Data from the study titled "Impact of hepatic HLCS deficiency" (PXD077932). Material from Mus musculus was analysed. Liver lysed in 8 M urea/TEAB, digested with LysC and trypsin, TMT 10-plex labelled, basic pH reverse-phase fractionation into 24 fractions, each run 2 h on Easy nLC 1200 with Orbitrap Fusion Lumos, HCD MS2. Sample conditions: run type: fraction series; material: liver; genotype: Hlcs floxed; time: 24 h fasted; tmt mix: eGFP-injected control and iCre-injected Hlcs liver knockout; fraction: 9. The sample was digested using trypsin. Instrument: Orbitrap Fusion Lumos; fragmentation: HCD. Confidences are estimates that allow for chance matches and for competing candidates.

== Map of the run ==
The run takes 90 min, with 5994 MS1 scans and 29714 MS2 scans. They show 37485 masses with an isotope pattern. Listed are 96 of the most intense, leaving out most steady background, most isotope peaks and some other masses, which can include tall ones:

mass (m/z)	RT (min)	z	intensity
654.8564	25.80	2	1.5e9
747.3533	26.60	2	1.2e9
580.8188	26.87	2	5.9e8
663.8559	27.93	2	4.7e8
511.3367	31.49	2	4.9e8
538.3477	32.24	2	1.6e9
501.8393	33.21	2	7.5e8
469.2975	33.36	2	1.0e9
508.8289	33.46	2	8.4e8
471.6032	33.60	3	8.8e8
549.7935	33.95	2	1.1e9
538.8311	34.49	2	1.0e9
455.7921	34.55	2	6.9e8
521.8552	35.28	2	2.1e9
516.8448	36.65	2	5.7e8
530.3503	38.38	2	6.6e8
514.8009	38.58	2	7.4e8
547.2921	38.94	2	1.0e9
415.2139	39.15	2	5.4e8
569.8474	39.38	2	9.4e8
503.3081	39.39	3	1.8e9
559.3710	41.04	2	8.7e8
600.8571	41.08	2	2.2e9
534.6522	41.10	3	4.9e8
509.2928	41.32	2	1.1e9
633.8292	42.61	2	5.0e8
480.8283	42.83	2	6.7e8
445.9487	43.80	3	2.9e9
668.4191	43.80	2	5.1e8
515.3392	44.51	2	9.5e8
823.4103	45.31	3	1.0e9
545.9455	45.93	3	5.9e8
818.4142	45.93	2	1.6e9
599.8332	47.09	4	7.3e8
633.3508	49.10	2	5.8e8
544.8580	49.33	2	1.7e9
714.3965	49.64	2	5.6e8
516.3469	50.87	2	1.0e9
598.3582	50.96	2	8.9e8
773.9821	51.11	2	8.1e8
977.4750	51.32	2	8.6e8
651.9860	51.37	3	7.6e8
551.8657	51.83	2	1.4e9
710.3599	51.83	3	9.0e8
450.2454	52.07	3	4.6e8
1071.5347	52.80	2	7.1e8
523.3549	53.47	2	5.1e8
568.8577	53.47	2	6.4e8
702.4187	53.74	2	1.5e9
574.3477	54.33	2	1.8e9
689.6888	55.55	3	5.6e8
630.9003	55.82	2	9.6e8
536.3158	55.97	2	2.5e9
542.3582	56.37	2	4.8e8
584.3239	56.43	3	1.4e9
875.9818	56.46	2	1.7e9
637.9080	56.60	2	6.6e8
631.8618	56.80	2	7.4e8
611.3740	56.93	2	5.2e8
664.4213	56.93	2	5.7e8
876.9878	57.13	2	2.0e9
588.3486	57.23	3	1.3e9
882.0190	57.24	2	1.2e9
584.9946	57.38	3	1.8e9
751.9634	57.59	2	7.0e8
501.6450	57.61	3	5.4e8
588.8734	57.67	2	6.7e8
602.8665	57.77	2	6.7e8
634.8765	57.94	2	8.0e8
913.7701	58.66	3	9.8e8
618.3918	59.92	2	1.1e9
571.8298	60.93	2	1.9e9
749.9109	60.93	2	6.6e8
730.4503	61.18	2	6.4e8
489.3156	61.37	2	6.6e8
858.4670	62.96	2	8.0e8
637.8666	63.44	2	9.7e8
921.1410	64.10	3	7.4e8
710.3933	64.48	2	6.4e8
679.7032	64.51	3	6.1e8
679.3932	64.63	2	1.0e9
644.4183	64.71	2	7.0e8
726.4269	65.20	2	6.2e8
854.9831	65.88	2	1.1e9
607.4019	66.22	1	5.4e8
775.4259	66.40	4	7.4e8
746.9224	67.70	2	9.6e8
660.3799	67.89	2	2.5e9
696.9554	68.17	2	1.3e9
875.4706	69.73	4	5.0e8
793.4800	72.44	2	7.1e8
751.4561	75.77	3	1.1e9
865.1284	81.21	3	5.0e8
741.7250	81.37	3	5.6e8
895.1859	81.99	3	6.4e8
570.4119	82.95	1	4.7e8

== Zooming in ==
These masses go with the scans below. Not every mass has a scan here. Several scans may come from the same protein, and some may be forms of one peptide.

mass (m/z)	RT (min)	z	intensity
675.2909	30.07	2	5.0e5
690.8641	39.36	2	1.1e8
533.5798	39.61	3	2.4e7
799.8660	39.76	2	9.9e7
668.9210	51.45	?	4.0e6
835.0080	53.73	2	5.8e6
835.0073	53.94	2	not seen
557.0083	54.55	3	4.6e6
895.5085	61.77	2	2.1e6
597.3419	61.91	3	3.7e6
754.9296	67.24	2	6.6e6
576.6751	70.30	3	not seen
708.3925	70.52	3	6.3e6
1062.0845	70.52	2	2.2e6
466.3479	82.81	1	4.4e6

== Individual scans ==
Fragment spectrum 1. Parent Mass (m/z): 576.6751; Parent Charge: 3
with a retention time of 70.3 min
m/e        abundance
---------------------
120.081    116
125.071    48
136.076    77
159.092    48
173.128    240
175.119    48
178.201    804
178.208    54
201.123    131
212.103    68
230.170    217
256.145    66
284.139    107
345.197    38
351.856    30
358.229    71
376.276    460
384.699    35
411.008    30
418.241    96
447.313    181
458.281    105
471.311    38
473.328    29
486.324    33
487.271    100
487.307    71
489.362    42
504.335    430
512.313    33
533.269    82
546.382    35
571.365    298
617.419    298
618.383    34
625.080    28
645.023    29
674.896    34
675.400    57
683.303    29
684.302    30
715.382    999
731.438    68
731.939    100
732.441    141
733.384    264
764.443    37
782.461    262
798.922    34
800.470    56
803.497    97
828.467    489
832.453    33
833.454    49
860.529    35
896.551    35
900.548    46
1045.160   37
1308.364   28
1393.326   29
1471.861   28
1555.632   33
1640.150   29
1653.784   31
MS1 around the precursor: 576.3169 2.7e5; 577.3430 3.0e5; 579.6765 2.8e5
What it could be:
  [TMT6plex]-QELDLPWLQK[TMT6plex]: secure
Fragment ions: 376.276 is y1 | 504.335 is y2 | 617.419 is y3 | 803.497 is y4 | 900.548 is y5 | 358.229 is b1 | 487.271 is b2 | 715.382 is b4 | 828.467 is b5 | 486.324 is y2-H2O | 487.307 is y2-NH3 | 800.470 is a5 | 256.145 is int PW-CO | 284.139 is int PW | 159.092 is imm(W) | 230.170 is cleaved tag

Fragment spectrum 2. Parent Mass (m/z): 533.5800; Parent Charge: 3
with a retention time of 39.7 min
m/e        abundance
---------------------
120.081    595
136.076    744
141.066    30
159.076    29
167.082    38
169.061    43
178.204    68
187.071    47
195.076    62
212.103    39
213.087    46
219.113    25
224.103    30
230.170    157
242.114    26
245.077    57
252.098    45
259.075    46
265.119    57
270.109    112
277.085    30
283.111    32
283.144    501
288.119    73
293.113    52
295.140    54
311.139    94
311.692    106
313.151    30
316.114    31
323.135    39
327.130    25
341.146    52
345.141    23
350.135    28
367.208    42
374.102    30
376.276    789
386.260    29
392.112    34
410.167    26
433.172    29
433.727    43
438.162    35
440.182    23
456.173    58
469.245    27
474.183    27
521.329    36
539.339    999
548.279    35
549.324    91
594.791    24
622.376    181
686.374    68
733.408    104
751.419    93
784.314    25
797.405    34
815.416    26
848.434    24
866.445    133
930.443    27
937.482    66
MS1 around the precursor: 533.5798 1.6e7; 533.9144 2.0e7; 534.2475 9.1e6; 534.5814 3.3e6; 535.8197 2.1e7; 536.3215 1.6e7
What it could be:
  FYEGTADEM[Oxidation]YK[TMT6plex]: secure
Fragment ions: 376.276 is y1 | 539.339 is y2 | 686.374 is y3 | 815.416 is y4 | 930.443 is y5 | 311.139 is b2 | 440.182 is b3 | 784.314 is b7 | 521.329 is y2-H2O | 622.376 is y3-CH4SO | 751.419 is y4-CH4SO | 797.405 is y4-H2O | 866.445 is y5-CH4SO | 937.482 is y6-CH4SO | 283.144 is a2 | 141.066 is int GT-H2O | 159.076 is int GT | 169.061 is int EG-H2O | 187.071 is int EG | 245.077 is int DE | 259.075 is int EM[Oxidation]-H2O | 265.119 is int YE-CO | 270.109 is int EGT-H2O | 277.085 is int EM[Oxidation] | 288.119 is int EGT | 293.113 is int YE | 316.114 is int ADE | 345.141 is int GTAD | 350.135 is int YEG | 374.102 is int DEM[Oxidation]-H2O | 392.112 is int DEM[Oxidation] | 120.081 is imm(F) | 136.076 is imm(Y) | 230.170 is cleaved tag

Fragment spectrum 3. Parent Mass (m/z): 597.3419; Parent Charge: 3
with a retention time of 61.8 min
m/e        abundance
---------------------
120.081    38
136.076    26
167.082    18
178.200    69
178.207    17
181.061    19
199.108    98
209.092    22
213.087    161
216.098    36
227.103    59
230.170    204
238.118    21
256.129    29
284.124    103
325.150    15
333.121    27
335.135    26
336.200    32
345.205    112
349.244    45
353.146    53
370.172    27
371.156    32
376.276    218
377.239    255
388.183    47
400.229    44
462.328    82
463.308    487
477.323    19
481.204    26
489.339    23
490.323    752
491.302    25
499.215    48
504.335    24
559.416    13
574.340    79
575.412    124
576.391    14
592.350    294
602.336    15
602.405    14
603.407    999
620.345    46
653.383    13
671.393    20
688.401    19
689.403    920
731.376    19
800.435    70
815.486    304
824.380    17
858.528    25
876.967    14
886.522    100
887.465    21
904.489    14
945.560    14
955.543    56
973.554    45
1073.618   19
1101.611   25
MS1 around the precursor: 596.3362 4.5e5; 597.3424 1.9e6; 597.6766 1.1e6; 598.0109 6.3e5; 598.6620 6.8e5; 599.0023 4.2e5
What it could be:
  [TMT6plex]-FLIPN[Deamidated]ASQPESK[TMT6plex]: secure
Fragment ions: 376.276 is y1 | 463.308 is y2 | 592.350 is y3 | 689.403 is y4 | 345.205 is y4(2+) | 904.489 is y6 | 377.239 is b1 | 490.323 is b2 | 603.407 is b3 | 815.486 is b5 | 886.522 is b6 | 973.554 is b7 | 1101.611 is b8 | 574.340 is y3-H2O | 671.393 is y4-H2O | 336.200 is y4-H2O(2+) | 800.435 is y5-NH3 | 400.229 is y5-H2O(2+) | 887.465 is y6-NH3 | 955.543 is b7-H2O | 349.244 is a1 | 462.328 is a2 | 575.412 is a3 | 858.528 is a6 | 945.560 is a7 | 1073.618 is a8 | 199.108 is int PE-CO | 209.092 is int PE-H2O | 213.087 is int PN[Deamidated] | 216.098 is int SQ | 227.103 is int PE | 284.124 is int PN[Deamidated]A | 371.156 is int PN[Deamidated]AS | 499.215 is int PN[Deamidated]ASQ | 120.081 is imm(F) | 230.170 is cleaved tag

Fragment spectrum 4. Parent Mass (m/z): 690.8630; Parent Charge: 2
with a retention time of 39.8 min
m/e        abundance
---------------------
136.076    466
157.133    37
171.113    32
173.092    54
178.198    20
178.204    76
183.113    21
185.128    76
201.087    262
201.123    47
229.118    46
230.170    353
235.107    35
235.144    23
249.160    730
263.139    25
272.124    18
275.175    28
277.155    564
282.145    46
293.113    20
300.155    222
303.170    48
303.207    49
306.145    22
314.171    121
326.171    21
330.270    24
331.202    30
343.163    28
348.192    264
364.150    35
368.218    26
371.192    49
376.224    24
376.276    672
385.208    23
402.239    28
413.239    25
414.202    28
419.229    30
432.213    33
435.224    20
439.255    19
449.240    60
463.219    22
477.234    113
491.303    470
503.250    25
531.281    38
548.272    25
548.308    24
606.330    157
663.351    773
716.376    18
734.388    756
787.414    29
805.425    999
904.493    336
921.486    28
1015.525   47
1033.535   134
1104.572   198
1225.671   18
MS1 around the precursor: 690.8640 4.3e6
What it could be:
  YLAEVAAGDDK[TMT6plex]: secure
Fragment ions: 376.276 is y1 | 491.303 is y2 | 606.330 is y3 | 663.351 is y4 | 734.388 is y5 | 805.425 is y6 | 904.493 is y7 | 1033.535 is y8 | 1104.572 is y9 | 277.155 is b2 | 348.192 is b3 | 477.234 is b4 | 716.376 is y5-H2O | 787.414 is y6-H2O | 1015.525 is y8-H2O | 249.160 is a2 | 449.240 is a4 | 157.133 is int LA-CO | 171.113 is int VA | 173.092 is int AE-CO | 185.128 is int LA | 201.087 is int AE | 201.123 is int EV-CO | 229.118 is int EV | 282.145 is int AEV-H2O | 300.155 is int AEV | 314.171 is int LAE | 371.192 is int AEVA | 413.239 is int LAEV | 136.076 is imm(Y) | 230.170 is cleaved tag

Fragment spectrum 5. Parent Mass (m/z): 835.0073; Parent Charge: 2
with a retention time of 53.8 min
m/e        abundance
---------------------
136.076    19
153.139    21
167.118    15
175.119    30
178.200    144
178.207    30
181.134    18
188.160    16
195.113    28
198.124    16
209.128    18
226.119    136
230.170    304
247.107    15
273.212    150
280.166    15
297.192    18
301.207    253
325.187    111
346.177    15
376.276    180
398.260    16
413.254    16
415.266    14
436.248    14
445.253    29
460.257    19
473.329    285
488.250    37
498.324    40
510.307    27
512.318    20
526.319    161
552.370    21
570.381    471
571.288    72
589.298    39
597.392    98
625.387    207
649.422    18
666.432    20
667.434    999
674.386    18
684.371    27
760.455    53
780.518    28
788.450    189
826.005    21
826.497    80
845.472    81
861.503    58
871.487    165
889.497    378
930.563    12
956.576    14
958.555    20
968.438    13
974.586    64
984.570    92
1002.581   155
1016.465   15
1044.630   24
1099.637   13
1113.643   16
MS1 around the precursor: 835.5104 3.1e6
What it could be:
  [TMT6plex]-APQVYTIPPPK[TMT6plex]: secure
Fragment ions: 376.276 is y1 | 473.329 is y2 | 570.381 is y3 | 667.434 is y4 | 780.518 is y5 | 1044.630 is y7 | 301.207 is b1 | 398.260 is b2 | 526.319 is b3 | 625.387 is b4 | 788.450 is b5 | 889.497 is b6 | 1002.581 is b7 | 1099.637 is b8 | 552.370 is y3-H2O | 649.422 is y4-H2O | 871.487 is b6-H2O | 984.570 is b7-H2O | 273.212 is a1 | 498.324 is a3 | 597.392 is a4 | 760.455 is a5 | 861.503 is a6 | 974.586 is a7 | 826.005 is precursor-H2O(2+) | 826.497 is precursor-NH3(2+) | 167.118 is int PP-CO | 195.113 is int PP | 198.124 is int PQ-CO | 226.119 is int PQ | 325.187 is int PQV | 488.250 is int PQVY | 589.298 is int PQVYT | 136.076 is imm(Y) | 230.170 is cleaved tag

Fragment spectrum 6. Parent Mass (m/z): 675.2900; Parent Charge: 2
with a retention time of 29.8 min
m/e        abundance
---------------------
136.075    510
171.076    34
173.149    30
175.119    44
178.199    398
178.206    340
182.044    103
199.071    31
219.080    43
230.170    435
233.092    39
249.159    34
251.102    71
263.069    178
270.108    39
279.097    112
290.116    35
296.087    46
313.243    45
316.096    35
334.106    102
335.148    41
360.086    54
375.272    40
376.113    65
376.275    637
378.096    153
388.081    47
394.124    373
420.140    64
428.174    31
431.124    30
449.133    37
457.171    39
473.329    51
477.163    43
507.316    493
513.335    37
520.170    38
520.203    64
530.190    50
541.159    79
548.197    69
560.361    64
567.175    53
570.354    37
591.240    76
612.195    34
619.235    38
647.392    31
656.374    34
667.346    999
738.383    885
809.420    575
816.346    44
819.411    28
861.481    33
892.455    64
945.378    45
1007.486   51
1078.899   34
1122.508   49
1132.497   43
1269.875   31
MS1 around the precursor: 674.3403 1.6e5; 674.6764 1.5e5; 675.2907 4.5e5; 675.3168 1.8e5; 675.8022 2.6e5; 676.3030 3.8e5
What it could be:
  YDDM[Oxidation]AAC[Carbamidomethyl]MK[TMT6plex]: secure
Fragment ions: 376.275 is y1 | 507.316 is y2 | 667.346 is y3 | 738.383 is y4 | 809.420 is y5 | 279.097 is b2 | 394.124 is b3 | 541.159 is b4 | 612.195 is b5 | 892.455 is y6-CH4SO | 1007.486 is y7-CH4SO | 1122.508 is y8-CH4SO | 376.113 is b3-H2O | 477.163 is b4-CH4SO | 548.197 is b5-CH4SO | 619.235 is b6-CH4SO | 251.102 is a2 | 219.080 is int M[Oxidation]A | 263.069 is int DM[Oxidation] | 290.116 is int M[Oxidation]AA | 334.106 is int DM[Oxidation]A | 378.096 is int DDM[Oxidation] | 449.133 is int DDM[Oxidation]A | 136.075 is imm(Y) | 230.170 is cleaved tag

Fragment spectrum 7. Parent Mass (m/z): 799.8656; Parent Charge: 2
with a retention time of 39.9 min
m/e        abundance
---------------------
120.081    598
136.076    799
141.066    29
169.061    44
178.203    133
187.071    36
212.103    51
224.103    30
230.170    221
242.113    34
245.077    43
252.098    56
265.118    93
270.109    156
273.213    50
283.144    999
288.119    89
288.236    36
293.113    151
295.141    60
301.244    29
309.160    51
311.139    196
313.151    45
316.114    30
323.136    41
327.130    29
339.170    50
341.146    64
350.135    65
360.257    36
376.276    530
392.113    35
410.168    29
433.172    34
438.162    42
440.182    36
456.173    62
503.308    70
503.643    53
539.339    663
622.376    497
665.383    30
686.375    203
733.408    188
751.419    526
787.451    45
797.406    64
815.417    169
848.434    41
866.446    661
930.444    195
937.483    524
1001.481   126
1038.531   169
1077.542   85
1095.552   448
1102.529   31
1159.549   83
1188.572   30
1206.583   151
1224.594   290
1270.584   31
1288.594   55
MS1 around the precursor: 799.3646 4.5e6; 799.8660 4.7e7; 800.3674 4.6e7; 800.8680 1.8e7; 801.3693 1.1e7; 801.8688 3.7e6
The same neutral mass as scan 2, at another charge and at about the same time. The peaks in common include scan 2's b2, b3, y1, y2, y3, y4 and y5.
What it could be:
  FYEGTADEM[Oxidation]YK[TMT6plex]: secure
Fragment ions: 376.276 is y1 | 539.339 is y2 | 686.375 is y3 | 815.417 is y4 | 930.444 is y5 | 1001.481 is y6 | 1102.529 is y7 | 1159.549 is y8 | 1288.594 is y9 | 311.139 is b2 | 440.182 is b3 | 622.376 is y3-CH4SO | 751.419 is y4-CH4SO | 797.406 is y4-H2O | 866.446 is y5-CH4SO | 937.483 is y6-CH4SO | 1038.531 is y7-CH4SO | 1095.552 is y8-CH4SO | 1224.594 is y9-CH4SO | 1270.584 is y9-H2O | 283.144 is a2 | 169.061 is int EG-H2O | 187.071 is int EG | 245.077 is int DE | 265.118 is int YE-CO | 270.109 is int EGT-H2O | 288.119 is int EGT | 293.113 is int YE | 316.114 is int ADE | 350.135 is int YEG | 392.113 is int DEM[Oxidation] | 120.081 is imm(F) | 136.076 is imm(Y) | 230.170 is cleaved tag

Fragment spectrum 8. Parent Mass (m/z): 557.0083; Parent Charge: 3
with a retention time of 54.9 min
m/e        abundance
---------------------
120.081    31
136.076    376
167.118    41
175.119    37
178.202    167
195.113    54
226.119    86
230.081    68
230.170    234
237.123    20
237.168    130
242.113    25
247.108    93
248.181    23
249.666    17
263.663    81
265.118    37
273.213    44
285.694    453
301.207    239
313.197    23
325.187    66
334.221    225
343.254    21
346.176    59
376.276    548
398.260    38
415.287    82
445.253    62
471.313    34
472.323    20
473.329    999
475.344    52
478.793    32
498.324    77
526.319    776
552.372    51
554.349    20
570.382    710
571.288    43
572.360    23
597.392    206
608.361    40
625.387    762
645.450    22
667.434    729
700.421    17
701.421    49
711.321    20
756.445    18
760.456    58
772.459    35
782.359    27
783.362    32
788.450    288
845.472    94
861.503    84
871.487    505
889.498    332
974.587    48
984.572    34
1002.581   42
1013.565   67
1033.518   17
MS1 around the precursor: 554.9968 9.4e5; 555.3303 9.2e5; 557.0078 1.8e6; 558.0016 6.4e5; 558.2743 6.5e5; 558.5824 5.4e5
The same neutral mass as scan 5, in a different charge state. Shared peaks include that scan's b4, b5, b6, b7, y1, y2, y3 and y4.
What it could be:
  [TMT6plex]-APQVYTIPPPK[TMT6plex]: secure
Fragment ions: 376.276 is y1 | 473.329 is y2 | 237.168 is y2(2+) | 570.382 is y3 | 285.694 is y3(2+) | 667.434 is y4 | 334.221 is y4(2+) | 301.207 is b1 | 398.260 is b2 | 526.319 is b3 | 625.387 is b4 | 788.450 is b5 | 889.498 is b6 | 1002.581 is b7 | 552.372 is y3-H2O | 608.361 is b4-NH3 | 871.487 is b6-H2O | 984.572 is b7-H2O | 273.213 is a1 | 498.324 is a3 | 597.392 is a4 | 760.456 is a5 | 861.503 is a6 | 974.587 is a7 | 167.118 is int PP-CO | 195.113 is int PP | 226.119 is int PQ | 237.123 is int YT-CO | 247.108 is int YT-H2O | 265.118 is int YT | 325.187 is int PQV | 136.076 is imm(Y) | 230.170 is cleaved tag

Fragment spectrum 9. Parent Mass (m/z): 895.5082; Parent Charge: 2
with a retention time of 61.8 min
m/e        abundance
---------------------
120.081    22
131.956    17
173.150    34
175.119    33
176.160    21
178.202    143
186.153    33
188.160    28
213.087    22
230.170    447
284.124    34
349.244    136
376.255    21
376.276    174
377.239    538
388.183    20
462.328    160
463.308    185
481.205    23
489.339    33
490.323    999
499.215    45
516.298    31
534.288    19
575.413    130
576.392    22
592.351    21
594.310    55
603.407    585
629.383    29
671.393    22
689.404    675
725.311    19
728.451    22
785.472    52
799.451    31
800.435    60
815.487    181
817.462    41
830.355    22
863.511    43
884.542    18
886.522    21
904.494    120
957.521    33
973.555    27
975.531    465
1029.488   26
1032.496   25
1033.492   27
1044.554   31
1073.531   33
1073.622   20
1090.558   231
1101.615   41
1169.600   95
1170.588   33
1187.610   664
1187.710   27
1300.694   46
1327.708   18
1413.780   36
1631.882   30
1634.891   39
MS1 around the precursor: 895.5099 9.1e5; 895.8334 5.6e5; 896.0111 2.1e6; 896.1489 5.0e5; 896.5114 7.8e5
Same neutral mass as scan 3, at another charge and at about the same time. Shared peaks include that scan's b6, b7, b8, y1, y2, y3, y4 and y6.
What it could be:
  [TMT6plex]-FLIPN[Deamidated]ASQPESK[TMT6plex]: secure
Fragment ions: 376.276 is y1 | 463.308 is y2 | 592.351 is y3 | 689.404 is y4 | 817.462 is y5 | 904.494 is y6 | 975.531 is y7 | 1090.558 is y8 | 1187.610 is y9 | 594.310 is y9(2+) | 1300.694 is y10 | 1413.780 is y11 | 377.239 is b1 | 490.323 is b2 | 603.407 is b3 | 815.487 is b5 | 886.522 is b6 | 973.555 is b7 | 1101.615 is b8 | 1327.708 is b10 | 671.393 is y4-H2O | 799.451 is y5-H2O | 800.435 is y5-NH3 | 957.521 is y7-H2O | 1073.531 is y8-NH3 | 1169.600 is y9-H2O | 1170.588 is y9-NH3 | 349.244 is a1 | 462.328 is a2 | 575.413 is a3 | 1073.622 is a8 | 213.087 is int PN[Deamidated] | 284.124 is int PN[Deamidated]A | 499.215 is int PN[Deamidated]ASQ | 120.081 is imm(F) | 230.170 is cleaved tag

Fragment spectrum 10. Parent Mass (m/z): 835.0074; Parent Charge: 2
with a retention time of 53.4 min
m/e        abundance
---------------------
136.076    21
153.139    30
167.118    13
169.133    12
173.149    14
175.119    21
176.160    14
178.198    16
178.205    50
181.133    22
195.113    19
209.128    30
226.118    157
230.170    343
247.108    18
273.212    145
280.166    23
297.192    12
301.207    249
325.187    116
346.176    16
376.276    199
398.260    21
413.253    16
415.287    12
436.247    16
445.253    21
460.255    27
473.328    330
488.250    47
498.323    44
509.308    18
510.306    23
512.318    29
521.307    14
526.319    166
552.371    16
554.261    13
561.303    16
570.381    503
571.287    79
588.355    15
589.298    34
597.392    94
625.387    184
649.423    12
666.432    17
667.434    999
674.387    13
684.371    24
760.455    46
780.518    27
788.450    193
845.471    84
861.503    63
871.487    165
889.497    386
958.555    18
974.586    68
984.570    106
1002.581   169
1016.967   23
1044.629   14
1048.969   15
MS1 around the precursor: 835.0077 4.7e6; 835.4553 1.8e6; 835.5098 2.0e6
Same precursor as scan 5 and at about the same time. The peaks in common include scan 5's b6, b7, y1, y2, y3, y4, y5 and y7.
What it could be:
  [TMT6plex]-APQVYTIPPPK[TMT6plex]: secure
Fragment ions: 376.276 is y1 | 473.328 is y2 | 570.381 is y3 | 667.434 is y4 | 780.518 is y5 | 1044.629 is y7 | 301.207 is b1 | 398.260 is b2 | 526.319 is b3 | 625.387 is b4 | 788.450 is b5 | 889.497 is b6 | 1002.581 is b7 | 552.371 is y3-H2O | 649.423 is y4-H2O | 871.487 is b6-H2O | 984.570 is b7-H2O | 273.212 is a1 | 498.323 is a3 | 597.392 is a4 | 760.455 is a5 | 861.503 is a6 | 974.586 is a7 | 167.118 is int PP-CO | 195.113 is int PP | 226.118 is int PQ | 325.187 is int PQV | 488.250 is int PQVY | 589.298 is int PQVYT | 136.076 is imm(Y) | 230.170 is cleaved tag

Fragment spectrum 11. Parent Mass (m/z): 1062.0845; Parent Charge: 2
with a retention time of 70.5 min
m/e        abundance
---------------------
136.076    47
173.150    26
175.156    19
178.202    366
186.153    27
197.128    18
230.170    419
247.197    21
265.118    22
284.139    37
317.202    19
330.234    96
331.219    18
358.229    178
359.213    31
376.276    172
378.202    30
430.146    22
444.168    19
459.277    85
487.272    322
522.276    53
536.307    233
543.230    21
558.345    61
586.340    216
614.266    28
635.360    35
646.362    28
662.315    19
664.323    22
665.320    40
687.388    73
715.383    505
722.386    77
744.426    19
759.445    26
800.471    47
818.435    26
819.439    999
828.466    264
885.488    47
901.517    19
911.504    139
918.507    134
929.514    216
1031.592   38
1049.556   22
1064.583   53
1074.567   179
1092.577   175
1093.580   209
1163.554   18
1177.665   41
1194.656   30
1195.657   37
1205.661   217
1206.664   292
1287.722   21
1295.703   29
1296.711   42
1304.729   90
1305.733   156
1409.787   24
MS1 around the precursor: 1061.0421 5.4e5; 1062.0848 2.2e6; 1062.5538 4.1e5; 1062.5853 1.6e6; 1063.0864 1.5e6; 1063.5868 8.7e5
What it could be:
  [TMT6plex]-QEVEITYLVPWC[Carbamidomethyl]K[TMT6plex]: secure
Fragment ions: 376.276 is y1 | 536.307 is y2 | 722.386 is y3 | 819.439 is y4 | 918.507 is y5 | 1031.592 is y6 | 1194.656 is y7 | 1295.703 is y8 | 358.229 is b1 | 487.272 is b2 | 586.340 is b3 | 715.383 is b4 | 828.466 is b5 | 929.514 is b6 | 1092.577 is b7 | 1205.661 is b8 | 1304.729 is b9 | 911.504 is b6-H2O | 1074.567 is b7-H2O | 330.234 is a1 | 459.277 is a2 | 558.345 is a3 | 687.388 is a4 | 800.471 is a5 | 901.517 is a6 | 1064.583 is a7 | 1177.665 is a8 | 197.128 is int VP | 265.118 is int TY | 284.139 is int PW | 378.202 is int ITY | 444.168 is int PWC[Carbamidomethyl] | 136.076 is imm(Y) | 230.170 is cleaved tag | 1093.580 is b7 13C | 1195.657 is y7 13C | 1206.664 is b8 13C | 1296.711 is y8 13C

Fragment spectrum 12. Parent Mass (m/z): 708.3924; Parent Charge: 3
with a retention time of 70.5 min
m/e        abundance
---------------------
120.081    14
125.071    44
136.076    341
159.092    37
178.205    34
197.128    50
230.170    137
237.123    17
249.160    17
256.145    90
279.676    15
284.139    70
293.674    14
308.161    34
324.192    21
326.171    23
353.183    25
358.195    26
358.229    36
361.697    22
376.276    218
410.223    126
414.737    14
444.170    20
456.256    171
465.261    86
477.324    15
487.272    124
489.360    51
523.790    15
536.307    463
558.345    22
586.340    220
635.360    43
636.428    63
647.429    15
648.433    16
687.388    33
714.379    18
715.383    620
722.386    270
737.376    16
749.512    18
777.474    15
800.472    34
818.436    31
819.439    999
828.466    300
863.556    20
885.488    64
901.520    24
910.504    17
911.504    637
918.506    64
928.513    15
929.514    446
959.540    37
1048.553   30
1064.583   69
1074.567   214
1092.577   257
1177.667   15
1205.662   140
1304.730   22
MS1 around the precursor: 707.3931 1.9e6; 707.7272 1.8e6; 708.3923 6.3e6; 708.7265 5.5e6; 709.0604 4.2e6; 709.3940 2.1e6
Same neutral mass as scan 11, in a different charge state and at about the same time. The peaks in common include scan 11's b7, b8, b9, y1, y2, y3, y4 and y5.
What it could be:
  [TMT6plex]-QEVEITYLVPWC[Carbamidomethyl]K[TMT6plex]: secure
Fragment ions: 376.276 is y1 | 536.307 is y2 | 722.386 is y3 | 361.697 is y3(2+) | 819.439 is y4 | 410.223 is y4(2+) | 918.506 is y5 | 358.229 is b1 | 487.272 is b2 | 586.340 is b3 | 715.383 is b4 | 828.466 is b5 | 929.514 is b6 | 1092.577 is b7 | 1205.662 is b8 | 1304.730 is b9 | 353.183 is y3-NH3(2+) | 911.504 is b6-H2O | 1074.567 is b7-H2O | 558.345 is a3 | 687.388 is a4 | 800.472 is a5 | 901.520 is a6 | 1064.583 is a7 | 1177.667 is a8 | 197.128 is int VP | 256.145 is int PW-CO | 284.139 is int PW | 444.170 is int PWC[Carbamidomethyl] | 136.076 is imm(Y) | 159.092 is imm(W) | 230.170 is cleaved tag

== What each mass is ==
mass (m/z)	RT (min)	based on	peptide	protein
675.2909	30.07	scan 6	YDDM[Oxidation]AAC[Carbamidomethyl]MK[TMT6plex]	Ywhaz
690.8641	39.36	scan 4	YLAEVAAGDDK[TMT6plex]	Ywhaz
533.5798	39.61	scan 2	FYEGTADEM[Oxidation]YK[TMT6plex]	Hagh
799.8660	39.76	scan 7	FYEGTADEM[Oxidation]YK[TMT6plex]	Hagh
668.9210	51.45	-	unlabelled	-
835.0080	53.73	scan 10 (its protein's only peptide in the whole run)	[TMT6plex]-APQVYTIPPPK[TMT6plex]	Ighg1 (rests on one peptide)
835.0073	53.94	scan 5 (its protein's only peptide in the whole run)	[TMT6plex]-APQVYTIPPPK[TMT6plex]	Ighg1 (rests on one peptide)
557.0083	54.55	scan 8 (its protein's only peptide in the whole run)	[TMT6plex]-APQVYTIPPPK[TMT6plex]	Ighg1 (rests on one peptide)
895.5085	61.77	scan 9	[TMT6plex]-FLIPN[Deamidated]ASQPESK[TMT6plex]	Ywhaz
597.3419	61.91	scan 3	[TMT6plex]-FLIPN[Deamidated]ASQPESK[TMT6plex]	Ywhaz
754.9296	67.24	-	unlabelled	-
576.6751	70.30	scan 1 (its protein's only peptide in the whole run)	[TMT6plex]-QELDLPWLQK[TMT6plex]	Abcc6 (rests on one peptide)
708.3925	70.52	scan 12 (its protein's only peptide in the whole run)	[TMT6plex]-QEVEITYLVPWC[Carbamidomethyl]K[TMT6plex]	Nipsnap3b (rests on one peptide)
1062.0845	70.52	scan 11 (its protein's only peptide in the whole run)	[TMT6plex]-QEVEITYLVPWC[Carbamidomethyl]K[TMT6plex]	Nipsnap3b (rests on one peptide)
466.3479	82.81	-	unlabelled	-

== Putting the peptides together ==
- Scans 3, 4, 6 and 9: 3 peptides of 14-3-3 protein zeta/delta (Ywhaz, P63101). These scans cover residues 19-27, 104-115 and 128-138 of its 245 residues.